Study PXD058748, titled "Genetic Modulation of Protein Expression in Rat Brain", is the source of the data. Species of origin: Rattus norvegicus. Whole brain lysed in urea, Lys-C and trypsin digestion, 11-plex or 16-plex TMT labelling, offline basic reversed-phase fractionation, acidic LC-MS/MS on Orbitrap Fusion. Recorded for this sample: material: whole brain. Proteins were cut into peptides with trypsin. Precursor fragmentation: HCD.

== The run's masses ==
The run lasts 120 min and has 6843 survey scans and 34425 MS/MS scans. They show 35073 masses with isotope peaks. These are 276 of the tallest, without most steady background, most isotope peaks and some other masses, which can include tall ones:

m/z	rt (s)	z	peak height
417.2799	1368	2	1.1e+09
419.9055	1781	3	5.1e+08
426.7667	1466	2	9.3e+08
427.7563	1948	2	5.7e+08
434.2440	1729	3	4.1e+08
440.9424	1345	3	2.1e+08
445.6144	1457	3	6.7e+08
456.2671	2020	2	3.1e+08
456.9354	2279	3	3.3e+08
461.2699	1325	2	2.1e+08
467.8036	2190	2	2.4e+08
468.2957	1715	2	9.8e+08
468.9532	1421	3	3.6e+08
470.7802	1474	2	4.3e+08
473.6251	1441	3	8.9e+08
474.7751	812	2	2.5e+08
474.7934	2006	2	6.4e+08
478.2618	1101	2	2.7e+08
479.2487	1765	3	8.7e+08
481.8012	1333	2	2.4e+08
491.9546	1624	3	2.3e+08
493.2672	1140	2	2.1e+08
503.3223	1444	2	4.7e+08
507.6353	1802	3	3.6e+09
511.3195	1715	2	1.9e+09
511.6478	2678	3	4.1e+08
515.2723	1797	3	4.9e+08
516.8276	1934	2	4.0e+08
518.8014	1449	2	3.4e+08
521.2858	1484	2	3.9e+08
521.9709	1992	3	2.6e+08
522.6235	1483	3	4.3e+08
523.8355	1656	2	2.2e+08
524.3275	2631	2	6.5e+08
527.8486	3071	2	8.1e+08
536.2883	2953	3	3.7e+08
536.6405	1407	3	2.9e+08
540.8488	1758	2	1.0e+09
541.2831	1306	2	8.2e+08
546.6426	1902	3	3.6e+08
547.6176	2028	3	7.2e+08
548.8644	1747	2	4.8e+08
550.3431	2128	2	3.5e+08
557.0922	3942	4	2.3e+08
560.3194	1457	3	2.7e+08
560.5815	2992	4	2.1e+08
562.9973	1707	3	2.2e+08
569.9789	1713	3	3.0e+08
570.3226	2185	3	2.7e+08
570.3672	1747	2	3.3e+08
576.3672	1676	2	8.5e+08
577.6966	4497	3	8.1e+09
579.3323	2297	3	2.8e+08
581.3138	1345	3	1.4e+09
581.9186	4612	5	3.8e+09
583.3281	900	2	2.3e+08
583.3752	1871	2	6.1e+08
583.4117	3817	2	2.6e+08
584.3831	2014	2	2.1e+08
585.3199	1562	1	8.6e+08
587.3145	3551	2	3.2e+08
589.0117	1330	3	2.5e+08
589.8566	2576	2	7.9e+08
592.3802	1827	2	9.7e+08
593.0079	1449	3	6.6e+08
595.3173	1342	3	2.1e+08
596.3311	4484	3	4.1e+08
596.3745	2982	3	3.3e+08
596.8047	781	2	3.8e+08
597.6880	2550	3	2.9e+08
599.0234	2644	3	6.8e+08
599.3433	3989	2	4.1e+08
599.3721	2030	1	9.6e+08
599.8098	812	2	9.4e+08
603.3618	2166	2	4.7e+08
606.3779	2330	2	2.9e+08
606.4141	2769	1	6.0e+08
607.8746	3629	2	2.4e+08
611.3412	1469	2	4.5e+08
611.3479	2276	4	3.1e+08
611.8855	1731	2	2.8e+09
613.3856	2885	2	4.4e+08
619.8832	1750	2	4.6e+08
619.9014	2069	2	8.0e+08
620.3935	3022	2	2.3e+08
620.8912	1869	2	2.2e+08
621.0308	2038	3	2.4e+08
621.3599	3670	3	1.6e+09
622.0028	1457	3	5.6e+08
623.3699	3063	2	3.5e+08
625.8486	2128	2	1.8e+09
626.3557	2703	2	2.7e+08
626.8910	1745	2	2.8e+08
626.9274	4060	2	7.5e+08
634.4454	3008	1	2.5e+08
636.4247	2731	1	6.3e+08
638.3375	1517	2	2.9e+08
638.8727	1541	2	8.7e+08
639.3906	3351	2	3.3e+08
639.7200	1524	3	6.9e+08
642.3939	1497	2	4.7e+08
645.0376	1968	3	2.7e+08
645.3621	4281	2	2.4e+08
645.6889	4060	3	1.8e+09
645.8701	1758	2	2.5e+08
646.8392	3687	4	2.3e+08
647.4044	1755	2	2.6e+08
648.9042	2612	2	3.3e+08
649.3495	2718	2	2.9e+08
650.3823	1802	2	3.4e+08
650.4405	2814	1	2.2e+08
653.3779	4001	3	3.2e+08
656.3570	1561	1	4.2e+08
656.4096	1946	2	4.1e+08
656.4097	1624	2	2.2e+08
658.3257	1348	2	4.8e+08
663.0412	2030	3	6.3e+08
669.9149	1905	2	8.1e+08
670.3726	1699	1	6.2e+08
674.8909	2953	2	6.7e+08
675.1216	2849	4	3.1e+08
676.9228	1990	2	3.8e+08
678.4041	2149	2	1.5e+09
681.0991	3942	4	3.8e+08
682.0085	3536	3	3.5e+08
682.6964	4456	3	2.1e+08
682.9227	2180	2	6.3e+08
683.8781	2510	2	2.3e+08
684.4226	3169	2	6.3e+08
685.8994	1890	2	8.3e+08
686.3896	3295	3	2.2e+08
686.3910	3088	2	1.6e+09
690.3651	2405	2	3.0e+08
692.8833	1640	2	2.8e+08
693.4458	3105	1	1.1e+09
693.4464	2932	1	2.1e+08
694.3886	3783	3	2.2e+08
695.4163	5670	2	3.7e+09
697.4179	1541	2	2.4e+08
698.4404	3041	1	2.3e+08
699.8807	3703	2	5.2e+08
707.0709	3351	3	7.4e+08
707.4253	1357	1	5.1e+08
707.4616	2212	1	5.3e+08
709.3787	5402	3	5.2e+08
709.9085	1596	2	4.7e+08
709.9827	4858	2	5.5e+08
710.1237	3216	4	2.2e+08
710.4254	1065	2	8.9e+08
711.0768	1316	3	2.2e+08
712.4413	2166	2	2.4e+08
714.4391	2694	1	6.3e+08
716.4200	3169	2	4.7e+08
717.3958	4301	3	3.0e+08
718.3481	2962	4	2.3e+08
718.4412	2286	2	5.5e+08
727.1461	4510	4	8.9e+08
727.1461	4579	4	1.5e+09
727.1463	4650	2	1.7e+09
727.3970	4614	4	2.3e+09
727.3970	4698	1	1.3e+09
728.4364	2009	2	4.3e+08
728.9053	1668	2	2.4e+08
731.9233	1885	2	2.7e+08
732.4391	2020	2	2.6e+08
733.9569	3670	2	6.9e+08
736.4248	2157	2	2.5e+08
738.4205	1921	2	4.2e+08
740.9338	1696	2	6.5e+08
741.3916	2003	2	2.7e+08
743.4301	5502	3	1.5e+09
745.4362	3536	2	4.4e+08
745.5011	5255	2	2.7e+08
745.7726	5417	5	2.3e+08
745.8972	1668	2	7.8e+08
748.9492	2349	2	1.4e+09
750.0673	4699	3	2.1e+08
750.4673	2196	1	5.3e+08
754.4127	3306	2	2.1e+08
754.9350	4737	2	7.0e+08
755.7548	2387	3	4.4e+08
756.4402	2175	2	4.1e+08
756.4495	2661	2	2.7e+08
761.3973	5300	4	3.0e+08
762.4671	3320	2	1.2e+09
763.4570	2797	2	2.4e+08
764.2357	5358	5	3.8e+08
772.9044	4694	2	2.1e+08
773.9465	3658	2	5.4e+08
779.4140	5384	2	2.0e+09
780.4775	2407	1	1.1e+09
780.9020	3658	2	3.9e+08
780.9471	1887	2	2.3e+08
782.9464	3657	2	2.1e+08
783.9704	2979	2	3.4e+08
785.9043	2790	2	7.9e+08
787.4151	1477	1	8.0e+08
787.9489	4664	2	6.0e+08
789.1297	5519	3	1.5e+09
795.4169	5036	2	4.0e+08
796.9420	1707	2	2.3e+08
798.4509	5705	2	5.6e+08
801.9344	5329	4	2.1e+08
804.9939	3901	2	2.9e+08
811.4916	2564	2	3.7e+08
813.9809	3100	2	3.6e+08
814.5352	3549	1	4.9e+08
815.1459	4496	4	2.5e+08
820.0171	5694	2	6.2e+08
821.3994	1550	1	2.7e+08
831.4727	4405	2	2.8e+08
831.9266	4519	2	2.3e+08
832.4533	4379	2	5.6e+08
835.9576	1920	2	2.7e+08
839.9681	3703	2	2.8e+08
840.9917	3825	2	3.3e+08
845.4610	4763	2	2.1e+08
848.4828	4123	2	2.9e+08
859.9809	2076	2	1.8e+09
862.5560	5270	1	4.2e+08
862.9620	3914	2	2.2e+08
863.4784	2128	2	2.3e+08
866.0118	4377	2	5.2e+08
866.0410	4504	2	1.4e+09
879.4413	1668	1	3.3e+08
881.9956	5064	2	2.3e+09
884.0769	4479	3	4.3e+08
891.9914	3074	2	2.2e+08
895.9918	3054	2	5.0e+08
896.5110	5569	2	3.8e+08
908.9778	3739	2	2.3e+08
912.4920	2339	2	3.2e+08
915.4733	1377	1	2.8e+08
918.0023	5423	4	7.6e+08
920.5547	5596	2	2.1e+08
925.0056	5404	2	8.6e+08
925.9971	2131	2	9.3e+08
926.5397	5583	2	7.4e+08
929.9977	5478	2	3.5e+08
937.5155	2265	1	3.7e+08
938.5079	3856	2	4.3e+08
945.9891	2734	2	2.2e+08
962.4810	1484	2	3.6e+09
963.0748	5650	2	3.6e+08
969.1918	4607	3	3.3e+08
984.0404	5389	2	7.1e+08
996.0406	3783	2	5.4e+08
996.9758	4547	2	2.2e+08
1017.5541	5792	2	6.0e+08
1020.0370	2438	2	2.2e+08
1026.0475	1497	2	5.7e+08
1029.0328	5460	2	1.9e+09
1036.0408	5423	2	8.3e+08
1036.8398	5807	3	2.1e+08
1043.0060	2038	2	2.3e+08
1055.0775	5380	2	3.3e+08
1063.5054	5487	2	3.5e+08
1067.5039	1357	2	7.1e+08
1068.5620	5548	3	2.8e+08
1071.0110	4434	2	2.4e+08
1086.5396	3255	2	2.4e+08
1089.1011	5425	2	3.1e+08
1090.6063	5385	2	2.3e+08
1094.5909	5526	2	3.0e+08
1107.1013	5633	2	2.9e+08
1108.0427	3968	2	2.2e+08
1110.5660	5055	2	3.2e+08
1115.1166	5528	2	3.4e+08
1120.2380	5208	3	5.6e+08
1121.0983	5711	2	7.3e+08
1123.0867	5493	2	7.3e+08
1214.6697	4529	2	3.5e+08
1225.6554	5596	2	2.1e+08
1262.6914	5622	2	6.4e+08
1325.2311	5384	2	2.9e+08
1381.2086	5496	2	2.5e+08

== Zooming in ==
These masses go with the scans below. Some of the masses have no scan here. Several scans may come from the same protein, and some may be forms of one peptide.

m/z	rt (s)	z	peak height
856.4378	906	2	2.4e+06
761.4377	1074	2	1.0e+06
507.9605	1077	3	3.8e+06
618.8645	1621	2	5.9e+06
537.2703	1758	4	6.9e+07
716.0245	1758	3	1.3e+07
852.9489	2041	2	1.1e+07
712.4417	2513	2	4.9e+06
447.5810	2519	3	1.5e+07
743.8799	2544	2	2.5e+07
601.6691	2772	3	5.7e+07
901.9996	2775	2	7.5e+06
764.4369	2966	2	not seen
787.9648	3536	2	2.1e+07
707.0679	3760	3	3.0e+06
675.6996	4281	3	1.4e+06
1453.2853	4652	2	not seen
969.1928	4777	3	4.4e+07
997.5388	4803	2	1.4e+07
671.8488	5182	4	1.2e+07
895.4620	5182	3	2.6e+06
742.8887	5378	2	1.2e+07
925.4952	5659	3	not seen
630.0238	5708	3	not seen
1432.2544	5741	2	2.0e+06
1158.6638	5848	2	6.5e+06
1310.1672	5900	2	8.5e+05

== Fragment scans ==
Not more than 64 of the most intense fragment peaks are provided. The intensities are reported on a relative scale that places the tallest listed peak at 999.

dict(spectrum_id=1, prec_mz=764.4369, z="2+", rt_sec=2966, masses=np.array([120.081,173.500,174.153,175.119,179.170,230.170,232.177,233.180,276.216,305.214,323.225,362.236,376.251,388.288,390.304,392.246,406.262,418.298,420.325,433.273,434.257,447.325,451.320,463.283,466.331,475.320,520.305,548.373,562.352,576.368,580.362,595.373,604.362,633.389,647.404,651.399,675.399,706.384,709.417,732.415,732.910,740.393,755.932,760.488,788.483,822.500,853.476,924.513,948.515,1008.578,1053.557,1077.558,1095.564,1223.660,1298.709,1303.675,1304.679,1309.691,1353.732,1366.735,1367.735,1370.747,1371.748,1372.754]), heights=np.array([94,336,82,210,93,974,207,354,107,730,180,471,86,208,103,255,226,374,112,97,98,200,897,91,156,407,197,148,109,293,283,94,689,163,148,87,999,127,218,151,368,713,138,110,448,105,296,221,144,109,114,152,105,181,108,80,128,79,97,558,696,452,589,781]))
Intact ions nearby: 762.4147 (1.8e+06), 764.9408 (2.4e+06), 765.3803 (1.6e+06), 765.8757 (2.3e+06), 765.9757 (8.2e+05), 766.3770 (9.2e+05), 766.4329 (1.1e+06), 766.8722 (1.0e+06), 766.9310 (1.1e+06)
Sequences that fit:
#1 (tmtpro)-GLEAIC(cam)EK(tmtpro) (confidence 99%)
Assigned peaks:
305.214  cleaved tag
362.236  b1
447.325  a2
451.320  y1
475.320  b2
562.352  y2-H2O
576.368  a3
580.362  y2
604.362  b3
647.404  a4
675.399  b4
740.393  y3
755.932  prec-NH3 2+
760.488  a5
788.483  b5
853.476  y4
924.513  y5
948.515  b6
1053.557  y6
1077.558  b7

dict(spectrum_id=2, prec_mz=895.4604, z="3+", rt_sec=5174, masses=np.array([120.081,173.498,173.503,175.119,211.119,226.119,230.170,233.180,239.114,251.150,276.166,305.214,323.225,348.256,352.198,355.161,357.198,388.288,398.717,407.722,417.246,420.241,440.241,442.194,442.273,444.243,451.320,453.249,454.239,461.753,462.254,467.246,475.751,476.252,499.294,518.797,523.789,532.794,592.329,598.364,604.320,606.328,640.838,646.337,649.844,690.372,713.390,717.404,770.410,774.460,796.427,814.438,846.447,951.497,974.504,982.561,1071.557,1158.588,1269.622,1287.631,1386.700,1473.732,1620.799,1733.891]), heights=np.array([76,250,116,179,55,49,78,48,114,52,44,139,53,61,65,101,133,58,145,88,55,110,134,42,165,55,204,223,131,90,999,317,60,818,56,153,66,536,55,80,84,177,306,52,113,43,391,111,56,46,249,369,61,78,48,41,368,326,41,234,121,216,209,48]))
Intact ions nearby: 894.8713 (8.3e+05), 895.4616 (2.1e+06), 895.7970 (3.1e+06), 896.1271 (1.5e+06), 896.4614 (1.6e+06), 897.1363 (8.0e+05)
Sequences that fit:
#1 (tmtpro)-HGVDTHLFSVESPQELAAWTR (confidence 99%)
Assigned peaks:
120.081  F immonium
175.119  y1
211.119  int(TH-CO)
226.119  int(PQ)
239.114  int(TH)
251.150  int(HL)
276.166  y2
305.214  cleaved tag
352.198  int(THL)
355.161  int(PQE)
357.198  b4 2+
398.717  b5-H2O 2+
407.722  b5 2+
442.194  int(ESPQ)
442.273  b1
467.246  b6-H2O 2+
476.252  b6 2+
499.294  b2
523.789  b7-H2O 2+
532.794  b7 2+
598.364  b3
604.320  y5
606.328  b8 2+
640.838  b9-H2O 2+
649.844  b9 2+
690.372  b10-H2O 2+
713.390  b4
717.404  y6
796.427  b5-H2O
814.438  b5
846.447  y7
951.497  b6
974.504  y8
1071.557  y9
1158.588  y10
1269.622  y11-H2O
1287.631  y11
1386.700  y12
1473.732  y13
1620.799  y14
1733.891  y15

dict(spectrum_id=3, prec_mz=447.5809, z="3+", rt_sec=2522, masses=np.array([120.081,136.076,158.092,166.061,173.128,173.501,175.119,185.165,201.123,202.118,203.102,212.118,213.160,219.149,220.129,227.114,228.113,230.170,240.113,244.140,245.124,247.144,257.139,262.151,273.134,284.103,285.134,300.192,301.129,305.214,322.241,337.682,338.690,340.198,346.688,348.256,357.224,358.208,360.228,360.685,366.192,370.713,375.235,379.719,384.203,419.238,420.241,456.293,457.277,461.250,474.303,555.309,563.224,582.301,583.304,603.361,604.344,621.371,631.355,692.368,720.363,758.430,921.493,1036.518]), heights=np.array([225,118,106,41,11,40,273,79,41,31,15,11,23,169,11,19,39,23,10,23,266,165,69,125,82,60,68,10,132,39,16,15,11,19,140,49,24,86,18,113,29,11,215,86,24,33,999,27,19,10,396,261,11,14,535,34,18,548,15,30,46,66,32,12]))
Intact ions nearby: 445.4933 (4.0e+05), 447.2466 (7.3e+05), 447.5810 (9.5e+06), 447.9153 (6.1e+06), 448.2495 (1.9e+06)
Sequences that fit:
#1 (tmtpro)-DYHFVISR (confidence 99%)
Assigned peaks:
120.081  F immonium
136.076  Y immonium
158.092  y1-NH3
173.128  int(IS-CO)
175.119  y1
185.165  int(VI-CO)
201.123  int(IS)
213.160  int(VI)
219.149  int(FV-CO)
244.140  y2-H2O
245.124  y2-NH3
247.144  int(FV)
257.139  int(HF-CO)
262.151  y2
273.134  int(YH-CO)
285.134  int(HF)
300.192  int(VIS)
301.129  int(YH)
305.214  cleaved tag
357.224  y3-H2O
358.208  y3-NH3
360.228  int(FVI)
360.685  b3 2+
370.713  y6-H2O 2+
375.235  y3
379.719  y6 2+
384.203  int(HFV)
420.241  b1
456.293  y4-H2O
457.277  y4-NH3
461.250  y7 2+
474.303  y4
555.309  a2
583.304  b2
603.361  y5-H2O
604.344  y5-NH3
621.371  y5
692.368  a3
720.363  b3
758.430  y6
921.493  y7

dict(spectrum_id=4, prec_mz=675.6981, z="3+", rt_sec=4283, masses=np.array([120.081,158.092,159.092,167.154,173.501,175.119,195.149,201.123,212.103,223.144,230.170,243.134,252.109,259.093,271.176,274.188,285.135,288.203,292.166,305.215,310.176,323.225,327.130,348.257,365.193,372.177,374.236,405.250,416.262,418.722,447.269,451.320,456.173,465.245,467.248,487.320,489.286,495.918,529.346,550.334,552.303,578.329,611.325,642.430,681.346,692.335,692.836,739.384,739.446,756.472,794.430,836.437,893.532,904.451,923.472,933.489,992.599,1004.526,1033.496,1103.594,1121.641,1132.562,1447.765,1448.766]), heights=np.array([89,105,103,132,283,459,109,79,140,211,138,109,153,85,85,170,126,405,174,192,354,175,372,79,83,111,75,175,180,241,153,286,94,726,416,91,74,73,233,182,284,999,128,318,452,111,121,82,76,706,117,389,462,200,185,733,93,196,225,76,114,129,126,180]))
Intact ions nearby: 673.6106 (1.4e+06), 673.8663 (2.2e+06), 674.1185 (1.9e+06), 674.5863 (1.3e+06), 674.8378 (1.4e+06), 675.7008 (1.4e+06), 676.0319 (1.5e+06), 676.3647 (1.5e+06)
Sequences that fit:
#1 (tmtpro)-C(cam)LPNDEVHNLIQLR (confidence 99%)
Assigned peaks:
158.092  y1-NH3
175.119  y1
212.103  int(PN)
252.109  int(HN)
271.176  y2-NH3
288.203  y2
305.215  cleaved tag
327.130  int(PND)
365.193  int(HNL)
416.262  y3
447.269  y7 2+
456.173  int(PNDE)
465.245  b1
529.346  y4
550.334  a2
578.329  b2
642.430  y5
692.335  b9 2+
692.836  b9 2+ isotope
739.446  y6-NH3
756.472  y6
893.532  y7
904.451  b5
992.599  y8
1033.496  b6
1121.641  y9
1132.562  b7
1447.765  y12
1448.766  y12 isotope

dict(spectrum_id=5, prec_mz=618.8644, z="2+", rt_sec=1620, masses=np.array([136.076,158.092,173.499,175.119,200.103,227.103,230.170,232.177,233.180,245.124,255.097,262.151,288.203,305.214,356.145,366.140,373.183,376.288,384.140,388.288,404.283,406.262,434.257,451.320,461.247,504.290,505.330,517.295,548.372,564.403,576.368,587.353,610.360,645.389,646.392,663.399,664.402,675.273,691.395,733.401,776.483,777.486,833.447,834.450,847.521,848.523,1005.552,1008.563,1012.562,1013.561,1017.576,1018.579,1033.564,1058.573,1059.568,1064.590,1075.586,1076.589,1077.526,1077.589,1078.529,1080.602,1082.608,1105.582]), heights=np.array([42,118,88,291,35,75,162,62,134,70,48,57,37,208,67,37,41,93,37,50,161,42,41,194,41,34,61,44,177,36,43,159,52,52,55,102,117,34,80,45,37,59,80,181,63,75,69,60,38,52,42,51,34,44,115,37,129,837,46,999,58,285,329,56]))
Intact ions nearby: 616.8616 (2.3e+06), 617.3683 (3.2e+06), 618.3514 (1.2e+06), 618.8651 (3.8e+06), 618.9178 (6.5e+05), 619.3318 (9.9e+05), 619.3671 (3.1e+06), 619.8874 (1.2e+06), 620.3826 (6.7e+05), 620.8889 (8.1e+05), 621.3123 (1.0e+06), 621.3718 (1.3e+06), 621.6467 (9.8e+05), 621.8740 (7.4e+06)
Sequences that fit:
#1 (tmtpro)-VTASLAQSR (confidence 99%)
Assigned peaks:
158.092  y1-NH3
175.119  y1
245.124  y2-NH3
262.151  y2
305.214  cleaved tag
373.183  y3-NH3
376.288  a1
404.283  b1
461.247  y4
505.330  b2
548.372  a3
576.368  b3
645.389  b4-H2O
663.399  b4
776.483  b5
833.447  y8
847.521  b6

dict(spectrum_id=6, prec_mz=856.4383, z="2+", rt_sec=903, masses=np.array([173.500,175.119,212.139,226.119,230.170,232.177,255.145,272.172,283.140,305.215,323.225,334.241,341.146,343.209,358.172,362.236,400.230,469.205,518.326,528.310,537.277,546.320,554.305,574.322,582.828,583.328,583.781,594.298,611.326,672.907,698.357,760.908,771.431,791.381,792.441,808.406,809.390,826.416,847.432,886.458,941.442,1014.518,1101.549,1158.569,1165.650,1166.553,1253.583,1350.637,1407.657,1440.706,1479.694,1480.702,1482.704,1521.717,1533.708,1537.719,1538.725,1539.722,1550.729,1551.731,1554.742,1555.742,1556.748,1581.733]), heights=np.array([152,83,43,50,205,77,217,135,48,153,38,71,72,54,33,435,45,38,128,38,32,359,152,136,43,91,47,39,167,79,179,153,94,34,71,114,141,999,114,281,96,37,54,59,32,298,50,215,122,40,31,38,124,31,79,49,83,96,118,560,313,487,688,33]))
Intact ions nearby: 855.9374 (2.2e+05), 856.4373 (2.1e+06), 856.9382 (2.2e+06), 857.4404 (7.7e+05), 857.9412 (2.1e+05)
Sequences that fit:
#1 (tmtpro)-GPSPQDQSGPGGAPR (confidence 99%)
Assigned peaks:
175.119  y1
226.119  int(PQ)
255.145  y2-NH3
272.172  y2
283.140  int(PGGA)
305.215  cleaved tag
334.241  a1
341.146  int(PQD)
343.209  y3
362.236  b1
400.230  y4
469.205  int(PQDQ)
518.326  a3
528.310  b3-H2O
537.277  y6-NH3
546.320  b3
554.305  y6
583.781  y12 2+
594.298  y7-NH3
611.326  y7
698.357  y8
771.431  b5
808.406  y9-H2O
809.390  y9-NH3
826.416  y9
847.432  prec-H2O 2+
886.458  b6
941.442  y10
1014.518  b7
1101.549  b8
1158.569  b9
1166.553  y12
1253.583  y13
1350.637  y14
1440.706  b13

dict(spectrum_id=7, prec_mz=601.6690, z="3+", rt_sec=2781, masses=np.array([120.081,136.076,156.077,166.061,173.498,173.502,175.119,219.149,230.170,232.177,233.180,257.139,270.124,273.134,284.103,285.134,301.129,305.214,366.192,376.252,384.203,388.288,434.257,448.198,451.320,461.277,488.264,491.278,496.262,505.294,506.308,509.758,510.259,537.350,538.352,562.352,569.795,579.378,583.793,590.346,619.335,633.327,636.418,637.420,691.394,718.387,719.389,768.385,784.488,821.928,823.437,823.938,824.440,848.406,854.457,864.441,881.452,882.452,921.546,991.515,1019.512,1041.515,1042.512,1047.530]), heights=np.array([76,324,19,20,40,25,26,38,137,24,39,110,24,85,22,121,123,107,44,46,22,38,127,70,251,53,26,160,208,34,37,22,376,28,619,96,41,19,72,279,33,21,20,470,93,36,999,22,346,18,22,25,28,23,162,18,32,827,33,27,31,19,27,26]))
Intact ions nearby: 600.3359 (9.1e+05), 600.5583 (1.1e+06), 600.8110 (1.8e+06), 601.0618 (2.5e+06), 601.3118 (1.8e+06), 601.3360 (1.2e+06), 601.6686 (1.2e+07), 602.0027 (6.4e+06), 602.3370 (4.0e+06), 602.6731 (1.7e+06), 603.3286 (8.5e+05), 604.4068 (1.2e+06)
Sequences that fit:
#1 (tmtpro)-EGVEYHFVSK(tmtpro) (confidence 99%)
Assigned peaks:
120.081  F immonium
136.076  Y immonium
257.139  int(HF-CO)
273.134  int(YH-CO)
285.134  int(HF)
301.129  int(YH)
305.214  cleaved tag
384.203  int(HFV)
434.257  b1
448.198  int(YHF)
451.320  y1
461.277  y5 2+
491.278  b2
510.259  b6 2+
538.352  y2
562.352  a3
583.793  b7 2+
590.346  b3
633.327  b8 2+
637.420  y3
691.394  a4
719.389  b4
784.488  y4
854.457  a5
864.441  b5-H2O
882.452  b5
921.546  y5
991.515  a6
1019.512  b6

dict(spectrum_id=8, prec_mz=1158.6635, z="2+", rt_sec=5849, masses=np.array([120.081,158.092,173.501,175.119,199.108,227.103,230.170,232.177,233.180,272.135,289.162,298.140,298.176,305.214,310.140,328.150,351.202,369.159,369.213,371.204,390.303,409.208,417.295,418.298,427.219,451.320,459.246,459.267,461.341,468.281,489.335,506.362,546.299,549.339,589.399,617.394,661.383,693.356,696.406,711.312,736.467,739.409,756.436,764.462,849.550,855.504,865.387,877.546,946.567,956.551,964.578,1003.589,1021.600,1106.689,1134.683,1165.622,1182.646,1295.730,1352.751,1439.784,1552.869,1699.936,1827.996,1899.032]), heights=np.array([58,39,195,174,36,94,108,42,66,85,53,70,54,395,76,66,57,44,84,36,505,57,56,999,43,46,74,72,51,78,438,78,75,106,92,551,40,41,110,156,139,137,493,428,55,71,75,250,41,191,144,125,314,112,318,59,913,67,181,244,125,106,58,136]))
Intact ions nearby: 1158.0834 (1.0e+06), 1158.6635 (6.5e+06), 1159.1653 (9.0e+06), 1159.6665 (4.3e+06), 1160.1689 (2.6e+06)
Sequences that fit:
#1 (tmtpro)-IAQFLSGIPETVPLSAVNR (confidence 99%)
Assigned peaks:
120.081  F immonium
158.092  y1-NH3
175.119  y1
199.108  int(PE-CO)
227.103  int(PE)
272.135  y2-NH3
289.162  y2
298.176  int(TVP)
305.214  cleaved tag
310.140  int(PET-H2O)
328.150  int(PET)
369.213  int(PLSA)
371.204  y3-NH3
390.303  a1
418.298  b1
427.219  int(PETV)
459.267  y4
461.341  a2
468.281  int(PLSAV)
489.335  b2
546.299  y5
589.399  a3
617.394  b3
736.467  a4
739.409  y7-NH3
756.436  y7
764.462  b4
849.550  a5
855.504  y8
877.546  b5
946.567  b6-H2O
956.551  y9
964.578  b6
1003.589  b7-H2O
1021.600  b7
1106.689  a8
1134.683  b8
1165.622  y11-NH3
1182.646  y11
1295.730  y12
1352.751  y13
1439.784  y14
1552.869  y15
1699.936  y16
1827.996  y17
1899.032  y18

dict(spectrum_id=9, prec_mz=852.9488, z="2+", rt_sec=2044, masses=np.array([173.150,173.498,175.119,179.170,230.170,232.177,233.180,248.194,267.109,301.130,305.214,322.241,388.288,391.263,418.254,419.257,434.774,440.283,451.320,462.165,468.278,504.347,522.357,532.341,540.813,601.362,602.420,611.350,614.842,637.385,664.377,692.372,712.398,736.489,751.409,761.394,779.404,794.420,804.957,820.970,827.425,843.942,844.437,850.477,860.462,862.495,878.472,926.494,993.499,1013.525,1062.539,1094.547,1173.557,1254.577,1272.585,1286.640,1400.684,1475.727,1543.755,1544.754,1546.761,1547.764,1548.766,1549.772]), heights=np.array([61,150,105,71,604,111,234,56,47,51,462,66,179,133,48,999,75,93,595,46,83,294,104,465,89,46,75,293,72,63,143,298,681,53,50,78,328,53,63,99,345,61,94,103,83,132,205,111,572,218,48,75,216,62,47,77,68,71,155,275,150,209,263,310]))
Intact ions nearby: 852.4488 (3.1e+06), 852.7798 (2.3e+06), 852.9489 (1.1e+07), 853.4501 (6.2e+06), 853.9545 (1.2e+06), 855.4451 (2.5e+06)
Sequences that fit:
#1 (tmtpro)-NIC(cam)SVDTC(cam)K(tmtpro) (confidence 99%)
Assigned peaks:
305.214  cleaved tag
391.263  a1
419.257  b1
451.320  y1
462.165  int(C(cam)SVD)
504.347  a2
532.341  b2
611.350  y2
664.377  a3
692.372  b3
712.398  y3
751.409  a4
761.394  b4-H2O
779.404  b4
827.425  y4
843.942  prec-H2O 2+
844.437  prec-NH3 2+
850.477  a5
860.462  b5-H2O
878.472  b5
926.494  y5
993.499  b6
1013.525  y6
1094.547  b7
1173.557  y7
1254.577  b8
1286.640  y8

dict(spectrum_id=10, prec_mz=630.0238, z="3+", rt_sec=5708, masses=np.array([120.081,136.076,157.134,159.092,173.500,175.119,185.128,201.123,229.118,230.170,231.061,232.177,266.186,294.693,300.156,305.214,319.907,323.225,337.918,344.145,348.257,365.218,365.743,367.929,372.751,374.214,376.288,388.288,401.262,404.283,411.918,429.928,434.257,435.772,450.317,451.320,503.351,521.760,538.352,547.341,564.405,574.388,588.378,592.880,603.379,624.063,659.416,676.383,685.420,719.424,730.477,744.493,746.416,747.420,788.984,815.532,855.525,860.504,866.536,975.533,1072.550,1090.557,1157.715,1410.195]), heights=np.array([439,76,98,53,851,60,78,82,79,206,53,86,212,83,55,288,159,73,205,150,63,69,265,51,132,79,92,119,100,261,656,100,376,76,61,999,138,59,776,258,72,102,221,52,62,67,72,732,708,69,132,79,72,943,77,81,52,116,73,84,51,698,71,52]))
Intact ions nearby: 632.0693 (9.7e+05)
Sequences that fit:
#1 (tmtpro)-ELEALDDIFSK(tmtpro) (confidence 99%)
Assigned peaks:
120.081  F immonium
157.134  int(AL-CO)
185.128  int(AL)
201.123  int(LD-CO)
229.118  int(LD)
231.061  int(DD)
300.156  int(ALD)
305.214  cleaved tag
344.145  int(LDD)
434.257  b1
451.320  y1
538.352  y2
547.341  b2
676.383  b3
685.420  y3
719.424  a4
747.420  b4
860.504  b5
975.533  b6
1072.550  b7-H2O
1090.557  b7

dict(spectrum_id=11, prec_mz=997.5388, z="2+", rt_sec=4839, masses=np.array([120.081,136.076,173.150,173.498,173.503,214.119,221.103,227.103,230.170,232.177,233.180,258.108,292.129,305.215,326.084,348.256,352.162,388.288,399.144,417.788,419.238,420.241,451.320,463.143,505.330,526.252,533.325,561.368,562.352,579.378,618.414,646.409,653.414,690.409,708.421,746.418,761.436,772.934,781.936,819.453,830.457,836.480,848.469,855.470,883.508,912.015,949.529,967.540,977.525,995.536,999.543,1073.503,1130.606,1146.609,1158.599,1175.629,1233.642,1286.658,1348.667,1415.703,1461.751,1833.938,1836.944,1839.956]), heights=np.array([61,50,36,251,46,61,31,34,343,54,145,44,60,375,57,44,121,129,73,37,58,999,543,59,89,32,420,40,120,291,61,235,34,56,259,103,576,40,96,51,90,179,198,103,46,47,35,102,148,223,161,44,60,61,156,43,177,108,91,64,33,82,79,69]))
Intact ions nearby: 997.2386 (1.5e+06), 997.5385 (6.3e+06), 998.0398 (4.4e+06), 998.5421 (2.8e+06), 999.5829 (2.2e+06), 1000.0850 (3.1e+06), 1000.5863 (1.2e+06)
Sequences that fit:
#1 (tmtpro)-DIIDSFYQEQK(tmtpro) (confidence 99%)
Assigned peaks:
120.081  F immonium
136.076  Y immonium
258.108  int(QE)
292.129  int(YQ)
305.215  cleaved tag
420.241  b1
451.320  y1
505.330  a2
533.325  b2
561.368  y2-H2O
562.352  y2-NH3
579.378  y2
618.414  a3
646.409  b3
690.409  y3-H2O
708.421  y3
761.436  b4
819.453  y4-NH3
830.457  b5-H2O
836.480  y4
848.469  b5
967.540  a6
977.525  b6-H2O
995.536  b6
999.543  y5
1130.606  a7
1146.609  y6
1158.599  b7
1233.642  y7
1286.658  b8
1348.667  y8
1415.703  b9
1461.751  y9

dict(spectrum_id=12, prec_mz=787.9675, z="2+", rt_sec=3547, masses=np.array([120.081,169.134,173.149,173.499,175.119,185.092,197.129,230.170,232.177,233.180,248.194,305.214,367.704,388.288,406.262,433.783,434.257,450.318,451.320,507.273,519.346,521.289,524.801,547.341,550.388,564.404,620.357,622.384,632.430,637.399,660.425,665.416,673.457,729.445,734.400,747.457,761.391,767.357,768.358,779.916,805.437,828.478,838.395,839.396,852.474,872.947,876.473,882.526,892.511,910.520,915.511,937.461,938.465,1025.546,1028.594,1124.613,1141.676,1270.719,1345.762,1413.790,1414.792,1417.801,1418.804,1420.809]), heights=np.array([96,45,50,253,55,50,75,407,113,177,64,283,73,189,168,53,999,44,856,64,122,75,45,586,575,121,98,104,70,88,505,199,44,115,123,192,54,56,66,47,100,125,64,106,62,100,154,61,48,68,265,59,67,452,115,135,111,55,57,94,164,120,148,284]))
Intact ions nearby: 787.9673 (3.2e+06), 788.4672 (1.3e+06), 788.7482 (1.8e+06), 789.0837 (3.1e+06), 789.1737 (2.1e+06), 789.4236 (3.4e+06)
Sequences that fit:
#1 (tmtpro)-EIISYDVK(tmtpro) (confidence 99%)
Assigned peaks:
305.214  cleaved tag
406.262  a1
434.257  b1
451.320  y1
519.346  a2
547.341  b2
550.388  y2
632.430  a3
660.425  b3
665.416  y3
729.445  b4-H2O
747.457  b4
828.478  y4
882.526  a5
892.511  b5-H2O
910.520  b5
915.511  y5
1025.546  b6
1028.594  y6
1124.613  b7
1141.676  y7

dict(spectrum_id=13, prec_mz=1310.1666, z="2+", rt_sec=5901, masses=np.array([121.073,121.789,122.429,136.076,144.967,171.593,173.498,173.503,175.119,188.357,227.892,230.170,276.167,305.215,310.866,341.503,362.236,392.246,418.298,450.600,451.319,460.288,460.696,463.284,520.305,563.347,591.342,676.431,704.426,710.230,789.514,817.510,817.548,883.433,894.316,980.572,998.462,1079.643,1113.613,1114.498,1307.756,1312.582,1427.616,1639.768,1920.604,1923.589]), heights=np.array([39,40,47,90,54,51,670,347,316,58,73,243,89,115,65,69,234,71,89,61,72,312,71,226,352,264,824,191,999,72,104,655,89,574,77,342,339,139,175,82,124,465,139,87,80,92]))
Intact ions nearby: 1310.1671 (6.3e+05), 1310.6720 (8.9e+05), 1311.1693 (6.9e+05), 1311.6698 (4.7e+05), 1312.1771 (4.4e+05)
Sequences that fit:
#1 (tmtpro)-GTGALIYVIDAQDDYMEALTR (confidence 99%)
Assigned peaks:
136.076  Y immonium
175.119  y1
276.167  y2
305.215  cleaved tag
362.236  b1
460.288  y4
463.284  b2
520.305  b3
563.347  a4
591.342  b4
676.431  a5
704.426  b5
789.514  a6
817.510  b6
883.433  y7
980.572  b7
998.462  y8
1079.643  b8
1307.756  b10
1312.582  y11
1427.616  y12
1639.768  y14

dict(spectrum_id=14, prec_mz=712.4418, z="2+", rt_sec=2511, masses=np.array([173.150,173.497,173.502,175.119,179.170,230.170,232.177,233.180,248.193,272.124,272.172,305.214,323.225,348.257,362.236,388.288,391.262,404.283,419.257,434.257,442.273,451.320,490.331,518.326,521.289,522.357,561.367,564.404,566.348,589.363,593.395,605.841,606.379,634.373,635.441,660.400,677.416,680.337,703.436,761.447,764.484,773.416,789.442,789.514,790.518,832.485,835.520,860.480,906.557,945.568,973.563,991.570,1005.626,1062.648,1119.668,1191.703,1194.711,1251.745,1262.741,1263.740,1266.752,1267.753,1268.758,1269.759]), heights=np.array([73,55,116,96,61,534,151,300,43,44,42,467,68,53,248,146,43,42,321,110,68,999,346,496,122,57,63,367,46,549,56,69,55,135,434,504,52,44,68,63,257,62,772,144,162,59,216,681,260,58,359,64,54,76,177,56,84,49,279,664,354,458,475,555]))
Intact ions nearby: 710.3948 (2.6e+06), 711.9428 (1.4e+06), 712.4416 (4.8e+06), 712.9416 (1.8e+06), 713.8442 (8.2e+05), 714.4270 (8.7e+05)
Sequences that fit:
#1 (tmtpro)-GGVAAEALK(tmtpro) (confidence 99%)
Assigned peaks:
272.124  int(AAE)
305.214  cleaved tag
362.236  b1
391.262  a2
419.257  b2
451.320  y1
490.331  a3
518.326  b3
561.367  a4
564.404  y2
589.363  b4
635.441  y3
660.400  b5
703.436  prec-H2O 2+
761.447  a6
764.484  y4
789.442  b6
832.485  a7
835.520  y5
860.480  b7
906.557  y6
945.568  a8
973.563  b8
1005.626  y7
1062.648  y8

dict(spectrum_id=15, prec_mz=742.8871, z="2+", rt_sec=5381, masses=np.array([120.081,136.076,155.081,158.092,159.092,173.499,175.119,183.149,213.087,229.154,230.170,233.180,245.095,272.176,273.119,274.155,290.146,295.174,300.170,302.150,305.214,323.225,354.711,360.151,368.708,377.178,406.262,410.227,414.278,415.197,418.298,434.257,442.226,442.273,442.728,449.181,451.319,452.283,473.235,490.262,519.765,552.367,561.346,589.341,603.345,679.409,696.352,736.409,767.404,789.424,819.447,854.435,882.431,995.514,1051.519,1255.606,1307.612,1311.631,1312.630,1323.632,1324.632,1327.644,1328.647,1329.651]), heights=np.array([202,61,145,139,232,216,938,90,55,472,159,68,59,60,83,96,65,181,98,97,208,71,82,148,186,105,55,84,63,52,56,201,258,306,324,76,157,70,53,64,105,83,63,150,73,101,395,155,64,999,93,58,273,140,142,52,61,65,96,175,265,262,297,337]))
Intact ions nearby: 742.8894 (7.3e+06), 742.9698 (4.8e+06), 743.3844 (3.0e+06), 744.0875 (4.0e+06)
Sequences that fit:
#1 (tmtpro)-EFDWLISDR (confidence 99%)
Assigned peaks:
120.081  F immonium
158.092  y1-NH3
159.092  W immonium
175.119  y1
272.176  int(WL-CO)
273.119  y2-NH3
290.146  y2
300.170  int(WL)
305.214  cleaved tag
360.151  y3-NH3
377.178  y3
406.262  a1
415.197  int(DWL)
434.257  b1
449.181  int(FDW)
473.235  y4-NH3
490.262  y4
603.345  y5
696.352  b3
789.424  y6
854.435  a4
882.431  b4
995.514  b5
1051.519  y8

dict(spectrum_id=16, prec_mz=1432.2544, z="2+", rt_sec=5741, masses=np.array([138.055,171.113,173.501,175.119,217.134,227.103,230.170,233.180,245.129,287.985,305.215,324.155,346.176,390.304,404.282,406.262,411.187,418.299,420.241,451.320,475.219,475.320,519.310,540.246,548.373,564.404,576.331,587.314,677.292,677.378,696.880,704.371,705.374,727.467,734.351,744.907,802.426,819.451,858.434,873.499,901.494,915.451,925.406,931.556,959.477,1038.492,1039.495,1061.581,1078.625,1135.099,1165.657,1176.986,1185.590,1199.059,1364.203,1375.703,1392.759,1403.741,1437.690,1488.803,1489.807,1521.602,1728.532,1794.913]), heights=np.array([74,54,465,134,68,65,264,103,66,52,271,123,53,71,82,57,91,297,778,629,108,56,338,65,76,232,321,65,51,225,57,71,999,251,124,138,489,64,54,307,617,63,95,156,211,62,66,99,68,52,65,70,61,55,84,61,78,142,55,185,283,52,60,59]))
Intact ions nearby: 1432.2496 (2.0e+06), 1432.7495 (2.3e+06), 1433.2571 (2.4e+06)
Sequences that fit:
#1 (tmtpro)-DVGEPVPFTEPPESFGFYIK(tmtpro) (confidence 99%)
Assigned peaks:
217.134  int(PF-CO)
227.103  int(EP)
245.129  int(PF)
305.215  cleaved tag
324.155  int(EPP)
346.176  int(PFT)
411.187  int(PPES)
420.241  b1
451.320  y1
475.219  int(PFTE)
519.310  b2
564.404  y2
576.331  b3
677.378  a4
705.374  b4
727.467  y3
744.907  y10 2+
802.426  b5
873.499  a6
901.494  b6
931.556  y5
1078.625  y6
1165.657  y7
1375.703  b10
1488.803  y10
1489.807  y10 isotope

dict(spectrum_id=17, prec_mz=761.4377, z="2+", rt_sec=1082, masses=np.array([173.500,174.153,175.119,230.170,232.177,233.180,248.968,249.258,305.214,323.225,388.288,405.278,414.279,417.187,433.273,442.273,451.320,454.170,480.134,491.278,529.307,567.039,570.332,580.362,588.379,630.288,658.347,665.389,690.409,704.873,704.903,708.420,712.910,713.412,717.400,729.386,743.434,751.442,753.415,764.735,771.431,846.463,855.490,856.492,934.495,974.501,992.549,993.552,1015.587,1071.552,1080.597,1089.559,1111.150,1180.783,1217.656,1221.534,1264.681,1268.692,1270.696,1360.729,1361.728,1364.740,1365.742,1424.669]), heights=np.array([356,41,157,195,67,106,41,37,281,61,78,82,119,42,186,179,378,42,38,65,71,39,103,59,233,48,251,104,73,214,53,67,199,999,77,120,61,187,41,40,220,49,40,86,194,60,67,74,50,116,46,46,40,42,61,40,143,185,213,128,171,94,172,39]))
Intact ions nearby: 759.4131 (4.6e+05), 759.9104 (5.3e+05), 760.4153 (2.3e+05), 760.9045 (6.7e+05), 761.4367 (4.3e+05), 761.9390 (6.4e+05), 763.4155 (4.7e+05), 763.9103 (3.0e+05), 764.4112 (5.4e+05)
Sequences that fit:
#1 (tmtpro)-HSEIYHK(tmtpro) (confidence 99%)
Assigned peaks:
305.214  cleaved tag
414.279  a1
442.273  b1
451.320  y1
529.307  b2
588.379  y2
658.347  b3
743.434  a4
751.442  y3
753.415  b4-H2O
771.431  b4
934.495  b5
1071.552  b6
1080.597  y6

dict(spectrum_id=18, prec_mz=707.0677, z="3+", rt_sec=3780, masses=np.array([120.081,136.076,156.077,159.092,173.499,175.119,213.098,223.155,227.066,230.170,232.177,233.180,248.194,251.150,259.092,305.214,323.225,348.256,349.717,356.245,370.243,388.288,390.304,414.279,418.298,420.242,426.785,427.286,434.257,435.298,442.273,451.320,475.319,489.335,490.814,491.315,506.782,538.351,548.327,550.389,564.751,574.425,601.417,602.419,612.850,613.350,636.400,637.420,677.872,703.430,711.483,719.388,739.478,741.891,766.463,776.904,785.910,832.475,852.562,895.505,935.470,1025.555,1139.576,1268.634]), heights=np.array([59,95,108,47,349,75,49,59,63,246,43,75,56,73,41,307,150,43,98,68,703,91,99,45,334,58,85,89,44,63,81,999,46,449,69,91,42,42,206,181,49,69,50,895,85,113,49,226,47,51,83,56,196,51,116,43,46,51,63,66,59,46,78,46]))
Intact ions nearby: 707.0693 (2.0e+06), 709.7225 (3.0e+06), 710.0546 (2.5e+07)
Sequences that fit:
#1 (tmtpro)-LALHLQDEEESVK(tmtpro) (confidence 99%)
Assigned peaks:
223.155  int(LH-CO)
251.150  int(LH)
259.092  int(EE)
305.214  cleaved tag
370.243  b4 2+
390.304  a1
418.298  b1
426.785  b5 2+
427.286  b5 2+ isotope
451.320  y1
489.335  b2
490.814  b6 2+
548.327  b7 2+
550.389  y2
574.425  a3
602.419  b3
612.850  b8 2+
613.350  b8 2+ isotope
637.420  y3
711.483  a4
739.478  b4
741.891  b10 2+
766.463  y4
852.562  b5
895.505  y5
1139.576  y7

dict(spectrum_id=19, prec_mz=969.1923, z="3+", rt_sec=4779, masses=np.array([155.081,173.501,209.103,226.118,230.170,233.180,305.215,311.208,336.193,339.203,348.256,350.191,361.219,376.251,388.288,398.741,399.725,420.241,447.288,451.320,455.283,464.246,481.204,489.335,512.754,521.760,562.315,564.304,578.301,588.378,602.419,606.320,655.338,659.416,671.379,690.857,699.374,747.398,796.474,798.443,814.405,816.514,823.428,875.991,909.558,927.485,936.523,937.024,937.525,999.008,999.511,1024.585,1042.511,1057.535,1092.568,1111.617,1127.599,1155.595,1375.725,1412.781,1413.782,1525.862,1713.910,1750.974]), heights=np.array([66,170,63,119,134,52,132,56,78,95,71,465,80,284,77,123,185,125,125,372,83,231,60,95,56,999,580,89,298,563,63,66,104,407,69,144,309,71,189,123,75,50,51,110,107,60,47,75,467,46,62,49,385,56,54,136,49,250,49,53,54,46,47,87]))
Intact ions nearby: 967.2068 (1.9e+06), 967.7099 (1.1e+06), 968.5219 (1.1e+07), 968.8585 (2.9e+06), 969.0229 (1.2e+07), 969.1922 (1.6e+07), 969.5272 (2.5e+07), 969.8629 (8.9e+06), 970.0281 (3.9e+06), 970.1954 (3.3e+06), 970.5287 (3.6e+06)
Sequences that fit:
#1 (tmtpro)-AADHVEDLPGALSTLSDLHAHK(tmtpro) (confidence 99%)
Assigned peaks:
155.081  int(PG)
209.103  int(HA)
226.118  int(PGA)
305.215  cleaved tag
339.203  int(LPGA)
348.256  a1
350.191  b4 2+
376.251  b1
398.741  y4 2+
399.725  b5 2+
447.288  b2
451.320  y1
455.283  y5 2+
464.246  b6 2+
481.204  int(DHVE)
512.754  b7-H2O 2+
521.760  b7 2+
562.315  b3
578.301  b8 2+
588.378  y2
655.338  b10 2+
659.416  y3
671.379  a4
690.857  b11 2+
699.374  b4
747.398  b12 2+
796.474  y4
798.443  b5
875.991  y14 2+
909.558  y5
927.485  b6
999.008  b17 2+
999.511  b17 2+ isotope
1024.585  y6
1042.511  b7
1111.617  y7
1127.599  a8
1155.595  b8
1412.781  y10
1413.782  y10 isotope
1525.862  y11
1750.974  y14

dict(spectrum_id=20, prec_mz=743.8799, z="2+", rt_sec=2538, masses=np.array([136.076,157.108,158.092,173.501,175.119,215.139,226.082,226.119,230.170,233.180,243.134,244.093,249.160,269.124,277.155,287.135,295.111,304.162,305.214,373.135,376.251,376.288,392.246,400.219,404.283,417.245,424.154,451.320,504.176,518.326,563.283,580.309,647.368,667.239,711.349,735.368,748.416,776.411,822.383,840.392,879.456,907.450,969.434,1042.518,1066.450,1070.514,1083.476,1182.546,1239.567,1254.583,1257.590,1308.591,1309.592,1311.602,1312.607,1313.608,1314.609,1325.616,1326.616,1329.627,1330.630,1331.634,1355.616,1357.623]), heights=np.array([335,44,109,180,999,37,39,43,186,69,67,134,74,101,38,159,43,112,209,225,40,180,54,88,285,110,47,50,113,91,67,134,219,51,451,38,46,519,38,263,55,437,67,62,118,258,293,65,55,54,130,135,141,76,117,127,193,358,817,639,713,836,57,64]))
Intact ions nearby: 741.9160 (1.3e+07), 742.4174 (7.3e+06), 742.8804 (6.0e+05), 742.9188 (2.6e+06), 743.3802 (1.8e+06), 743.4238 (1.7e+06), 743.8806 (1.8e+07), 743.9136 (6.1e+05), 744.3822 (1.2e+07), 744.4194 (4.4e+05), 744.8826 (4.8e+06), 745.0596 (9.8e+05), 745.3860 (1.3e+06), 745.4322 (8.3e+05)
Sequences that fit:
#1 (tmtpro)-VNEEMYIER (confidence 99%)
Assigned peaks:
136.076  Y immonium
157.108  y1-H2O
158.092  y1-NH3
175.119  y1
215.139  int(IE-CO)
226.082  int(NE-H2O)
243.134  int(IE)
244.093  int(NE)
249.160  int(YI-CO)
277.155  int(YI)
287.135  y2-NH3
295.111  int(MY)
304.162  y2
305.214  cleaved tag
373.135  int(NEE)
376.288  a1
400.219  y3-NH3
404.283  b1
417.245  y3
424.154  int(EMY)
504.176  int(NEEM)
518.326  b2
563.283  y4-NH3
580.309  y4
647.368  b3
711.349  y5
735.368  prec-NH3 2+
748.416  a4
776.411  b4
822.383  y6-H2O
840.392  y6
879.456  a5
907.450  b5
969.434  y7
1042.518  a6
1066.450  y8-NH3
1070.514  b6
1083.476  y8

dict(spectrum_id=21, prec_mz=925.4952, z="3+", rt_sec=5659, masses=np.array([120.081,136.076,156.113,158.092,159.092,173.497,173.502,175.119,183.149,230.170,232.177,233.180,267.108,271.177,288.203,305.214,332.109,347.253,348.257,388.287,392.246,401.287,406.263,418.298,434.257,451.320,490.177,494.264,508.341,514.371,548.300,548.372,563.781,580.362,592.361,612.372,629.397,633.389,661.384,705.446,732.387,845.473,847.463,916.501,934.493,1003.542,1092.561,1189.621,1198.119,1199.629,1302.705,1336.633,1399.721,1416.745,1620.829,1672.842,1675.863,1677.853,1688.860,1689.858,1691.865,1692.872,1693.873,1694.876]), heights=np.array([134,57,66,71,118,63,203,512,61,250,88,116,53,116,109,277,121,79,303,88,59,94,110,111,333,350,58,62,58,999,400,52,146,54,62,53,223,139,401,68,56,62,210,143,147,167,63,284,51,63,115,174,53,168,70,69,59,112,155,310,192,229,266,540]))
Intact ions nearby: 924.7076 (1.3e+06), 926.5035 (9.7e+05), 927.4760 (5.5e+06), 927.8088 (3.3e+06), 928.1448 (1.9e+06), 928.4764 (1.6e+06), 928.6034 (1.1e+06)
Sequences that fit:
#1 (tmtpro)-QDISWFDDPK(tmtpro)NTTGALTTR (confidence 40%)
#2 anything else (confidence 60%)
Assigned peaks:
120.081  F immonium
158.092  y1-NH3
159.092  W immonium
175.119  y1
305.214  cleaved tag
548.300  b2
633.389  a3
661.384  b3
847.463  y13 2+
934.493  b5
1199.629  b16 2+

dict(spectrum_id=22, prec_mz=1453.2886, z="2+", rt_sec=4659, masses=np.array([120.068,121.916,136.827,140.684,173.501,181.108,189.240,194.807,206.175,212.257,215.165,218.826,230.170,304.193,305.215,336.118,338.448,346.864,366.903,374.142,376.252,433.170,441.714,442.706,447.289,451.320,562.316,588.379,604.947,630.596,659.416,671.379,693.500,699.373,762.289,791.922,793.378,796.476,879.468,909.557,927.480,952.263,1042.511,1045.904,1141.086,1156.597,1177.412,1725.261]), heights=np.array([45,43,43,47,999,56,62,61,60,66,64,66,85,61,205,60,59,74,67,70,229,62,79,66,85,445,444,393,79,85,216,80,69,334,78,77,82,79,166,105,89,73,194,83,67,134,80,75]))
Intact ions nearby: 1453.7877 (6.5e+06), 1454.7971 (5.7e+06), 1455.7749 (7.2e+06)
The same neutral mass as scan 19, in a different charge state, but 2 min earlier. The peaks in common include scan 19's b4, b6, b7, y1, y2, y3, y4 and y5.
Sequences that fit:
#1 (tmtpro)-AADHVEDLPGALSTLSDLHAHK(tmtpro) (confidence 99%)
Assigned peaks:
305.215  cleaved tag
376.252  b1
447.289  b2
451.320  y1
562.316  b3
588.379  y2
659.416  y3
671.379  a4
699.373  b4
796.476  y4
909.557  y5
927.480  b6
1042.511  b7

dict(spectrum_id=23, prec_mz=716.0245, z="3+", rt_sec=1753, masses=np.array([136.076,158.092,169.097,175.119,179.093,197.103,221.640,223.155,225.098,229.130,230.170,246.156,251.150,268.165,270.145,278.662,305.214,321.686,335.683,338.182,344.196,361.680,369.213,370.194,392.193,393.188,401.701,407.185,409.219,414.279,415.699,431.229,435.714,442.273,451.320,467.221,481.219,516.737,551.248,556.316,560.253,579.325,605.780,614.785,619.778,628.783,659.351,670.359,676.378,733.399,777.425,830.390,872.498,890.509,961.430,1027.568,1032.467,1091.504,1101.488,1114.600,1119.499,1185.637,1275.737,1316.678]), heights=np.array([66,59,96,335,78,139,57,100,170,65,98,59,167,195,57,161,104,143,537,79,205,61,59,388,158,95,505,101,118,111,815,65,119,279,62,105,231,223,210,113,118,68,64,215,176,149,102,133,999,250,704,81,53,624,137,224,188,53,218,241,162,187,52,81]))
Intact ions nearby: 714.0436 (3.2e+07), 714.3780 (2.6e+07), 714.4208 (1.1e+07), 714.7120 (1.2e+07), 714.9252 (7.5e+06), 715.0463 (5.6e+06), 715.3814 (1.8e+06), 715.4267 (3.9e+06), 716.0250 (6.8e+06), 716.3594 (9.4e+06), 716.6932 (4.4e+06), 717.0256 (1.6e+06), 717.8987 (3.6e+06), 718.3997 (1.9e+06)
Sequences that fit:
#1 (tmtpro)-HNNC(cam)MASHLTPAVYAR (confidence 99%)
Assigned peaks:
136.076  Y immonium
158.092  y1-NH3
169.097  int(PA)
175.119  y1
197.103  int(SH-CO)
221.640  b1 2+
223.155  int(HL-CO)
225.098  int(SH)
229.130  y2-NH3
246.156  y2
251.150  int(HL)
268.165  int(PAV)
270.145  int(TPA)
278.662  b2 2+
305.214  cleaved tag
335.683  b3 2+
338.182  int(SHL)
369.213  int(TPAV)
392.193  y3-NH3
407.185  b4-NH3 2+
409.219  y3
414.279  a1
415.699  b4 2+
431.229  int(PAVY)
442.273  b1
481.219  b5 2+
516.737  b6 2+
551.248  b7-H2O 2+
556.316  b2
560.253  b7 2+
579.325  y5
619.778  b8-H2O 2+
628.783  b8 2+
659.351  y6-NH3
670.359  b3
676.378  y6
777.425  y7
830.390  b4
872.498  y8-H2O
890.509  y8
961.430  b5
1027.568  y9
1032.467  b6
1091.504  a7
1101.488  b7-H2O
1114.600  y10
1119.499  b7
1185.637  y11
1316.678  y12

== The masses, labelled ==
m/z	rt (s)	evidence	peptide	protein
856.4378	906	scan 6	(tmtpro)-GPSPQDQSGPGGAPR	Clptm1
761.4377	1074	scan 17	(tmtpro)-HSEIYHK(tmtpro)	Enpp6
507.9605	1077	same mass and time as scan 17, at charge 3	(tmtpro)-HSEIYHK(tmtpro)	Enpp6
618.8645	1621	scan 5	(tmtpro)-VTASLAQSR	Slc4a1
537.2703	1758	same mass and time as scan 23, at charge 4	(tmtpro)-HNNC(cam)MASHLTPAVYAR	Ckmt1
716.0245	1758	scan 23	(tmtpro)-HNNC(cam)MASHLTPAVYAR	Ckmt1
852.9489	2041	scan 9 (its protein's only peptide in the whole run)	(tmtpro)-NIC(cam)SVDTC(cam)K(tmtpro)	Exog (rests on one peptide)
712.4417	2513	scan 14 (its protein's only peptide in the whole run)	(tmtpro)-GGVAAEALK(tmtpro)	Mrpl54 (rests on one peptide)
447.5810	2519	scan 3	(tmtpro)-DYHFVISR	Dlg2
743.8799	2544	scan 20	(tmtpro)-VNEEMYIER	Cadps
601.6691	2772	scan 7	(tmtpro)-EGVEYHFVSK(tmtpro)	Mpp3
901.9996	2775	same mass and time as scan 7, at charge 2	(tmtpro)-EGVEYHFVSK(tmtpro)	Mpp3
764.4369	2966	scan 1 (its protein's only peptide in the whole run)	(tmtpro)-GLEAIC(cam)EK(tmtpro)	Dhcr24 (rests on one peptide)
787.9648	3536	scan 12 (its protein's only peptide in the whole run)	(tmtpro)-EIISYDVK(tmtpro)	Cmas (rests on one peptide)
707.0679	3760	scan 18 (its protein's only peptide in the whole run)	(tmtpro)-LALHLQDEEESVK(tmtpro)	Dhx57 (rests on one peptide)
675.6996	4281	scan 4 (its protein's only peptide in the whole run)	(tmtpro)-C(cam)LPNDEVHNLIQLR	Pld1 (rests on one peptide)
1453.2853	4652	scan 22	(tmtpro)-AADHVEDLPGALSTLSDLHAHK(tmtpro)	Hba1 (or a close relative)
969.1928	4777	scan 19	(tmtpro)-AADHVEDLPGALSTLSDLHAHK(tmtpro)	Hba1 (or a close relative)
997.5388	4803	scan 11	(tmtpro)-DIIDSFYQEQK(tmtpro)	Acsbg1
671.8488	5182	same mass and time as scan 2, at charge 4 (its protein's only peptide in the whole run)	(tmtpro)-HGVDTHLFSVESPQELAAWTR	Snta1 (rests on one peptide)
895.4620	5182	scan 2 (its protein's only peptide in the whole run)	(tmtpro)-HGVDTHLFSVESPQELAAWTR	Snta1 (rests on one peptide)
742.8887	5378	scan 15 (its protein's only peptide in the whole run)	(tmtpro)-EFDWLISDR	Brinp1 (rests on one peptide)
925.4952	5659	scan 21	(tmtpro)-QDISWFDDPK(tmtpro)NTTGALTTR (only a guess)	Abcb1a, if the peptide is right
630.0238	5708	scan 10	(tmtpro)-ELEALDDIFSK(tmtpro)	Nenf
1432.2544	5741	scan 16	(tmtpro)-DVGEPVPFTEPPESFGFYIK(tmtpro)	Lrpprc
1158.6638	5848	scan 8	(tmtpro)-IAQFLSGIPETVPLSAVNR	Acaa1a (or a close relative)
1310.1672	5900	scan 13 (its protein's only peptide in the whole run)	(tmtpro)-GTGALIYVIDAQDDYMEALTR	Rragc (rests on one peptide)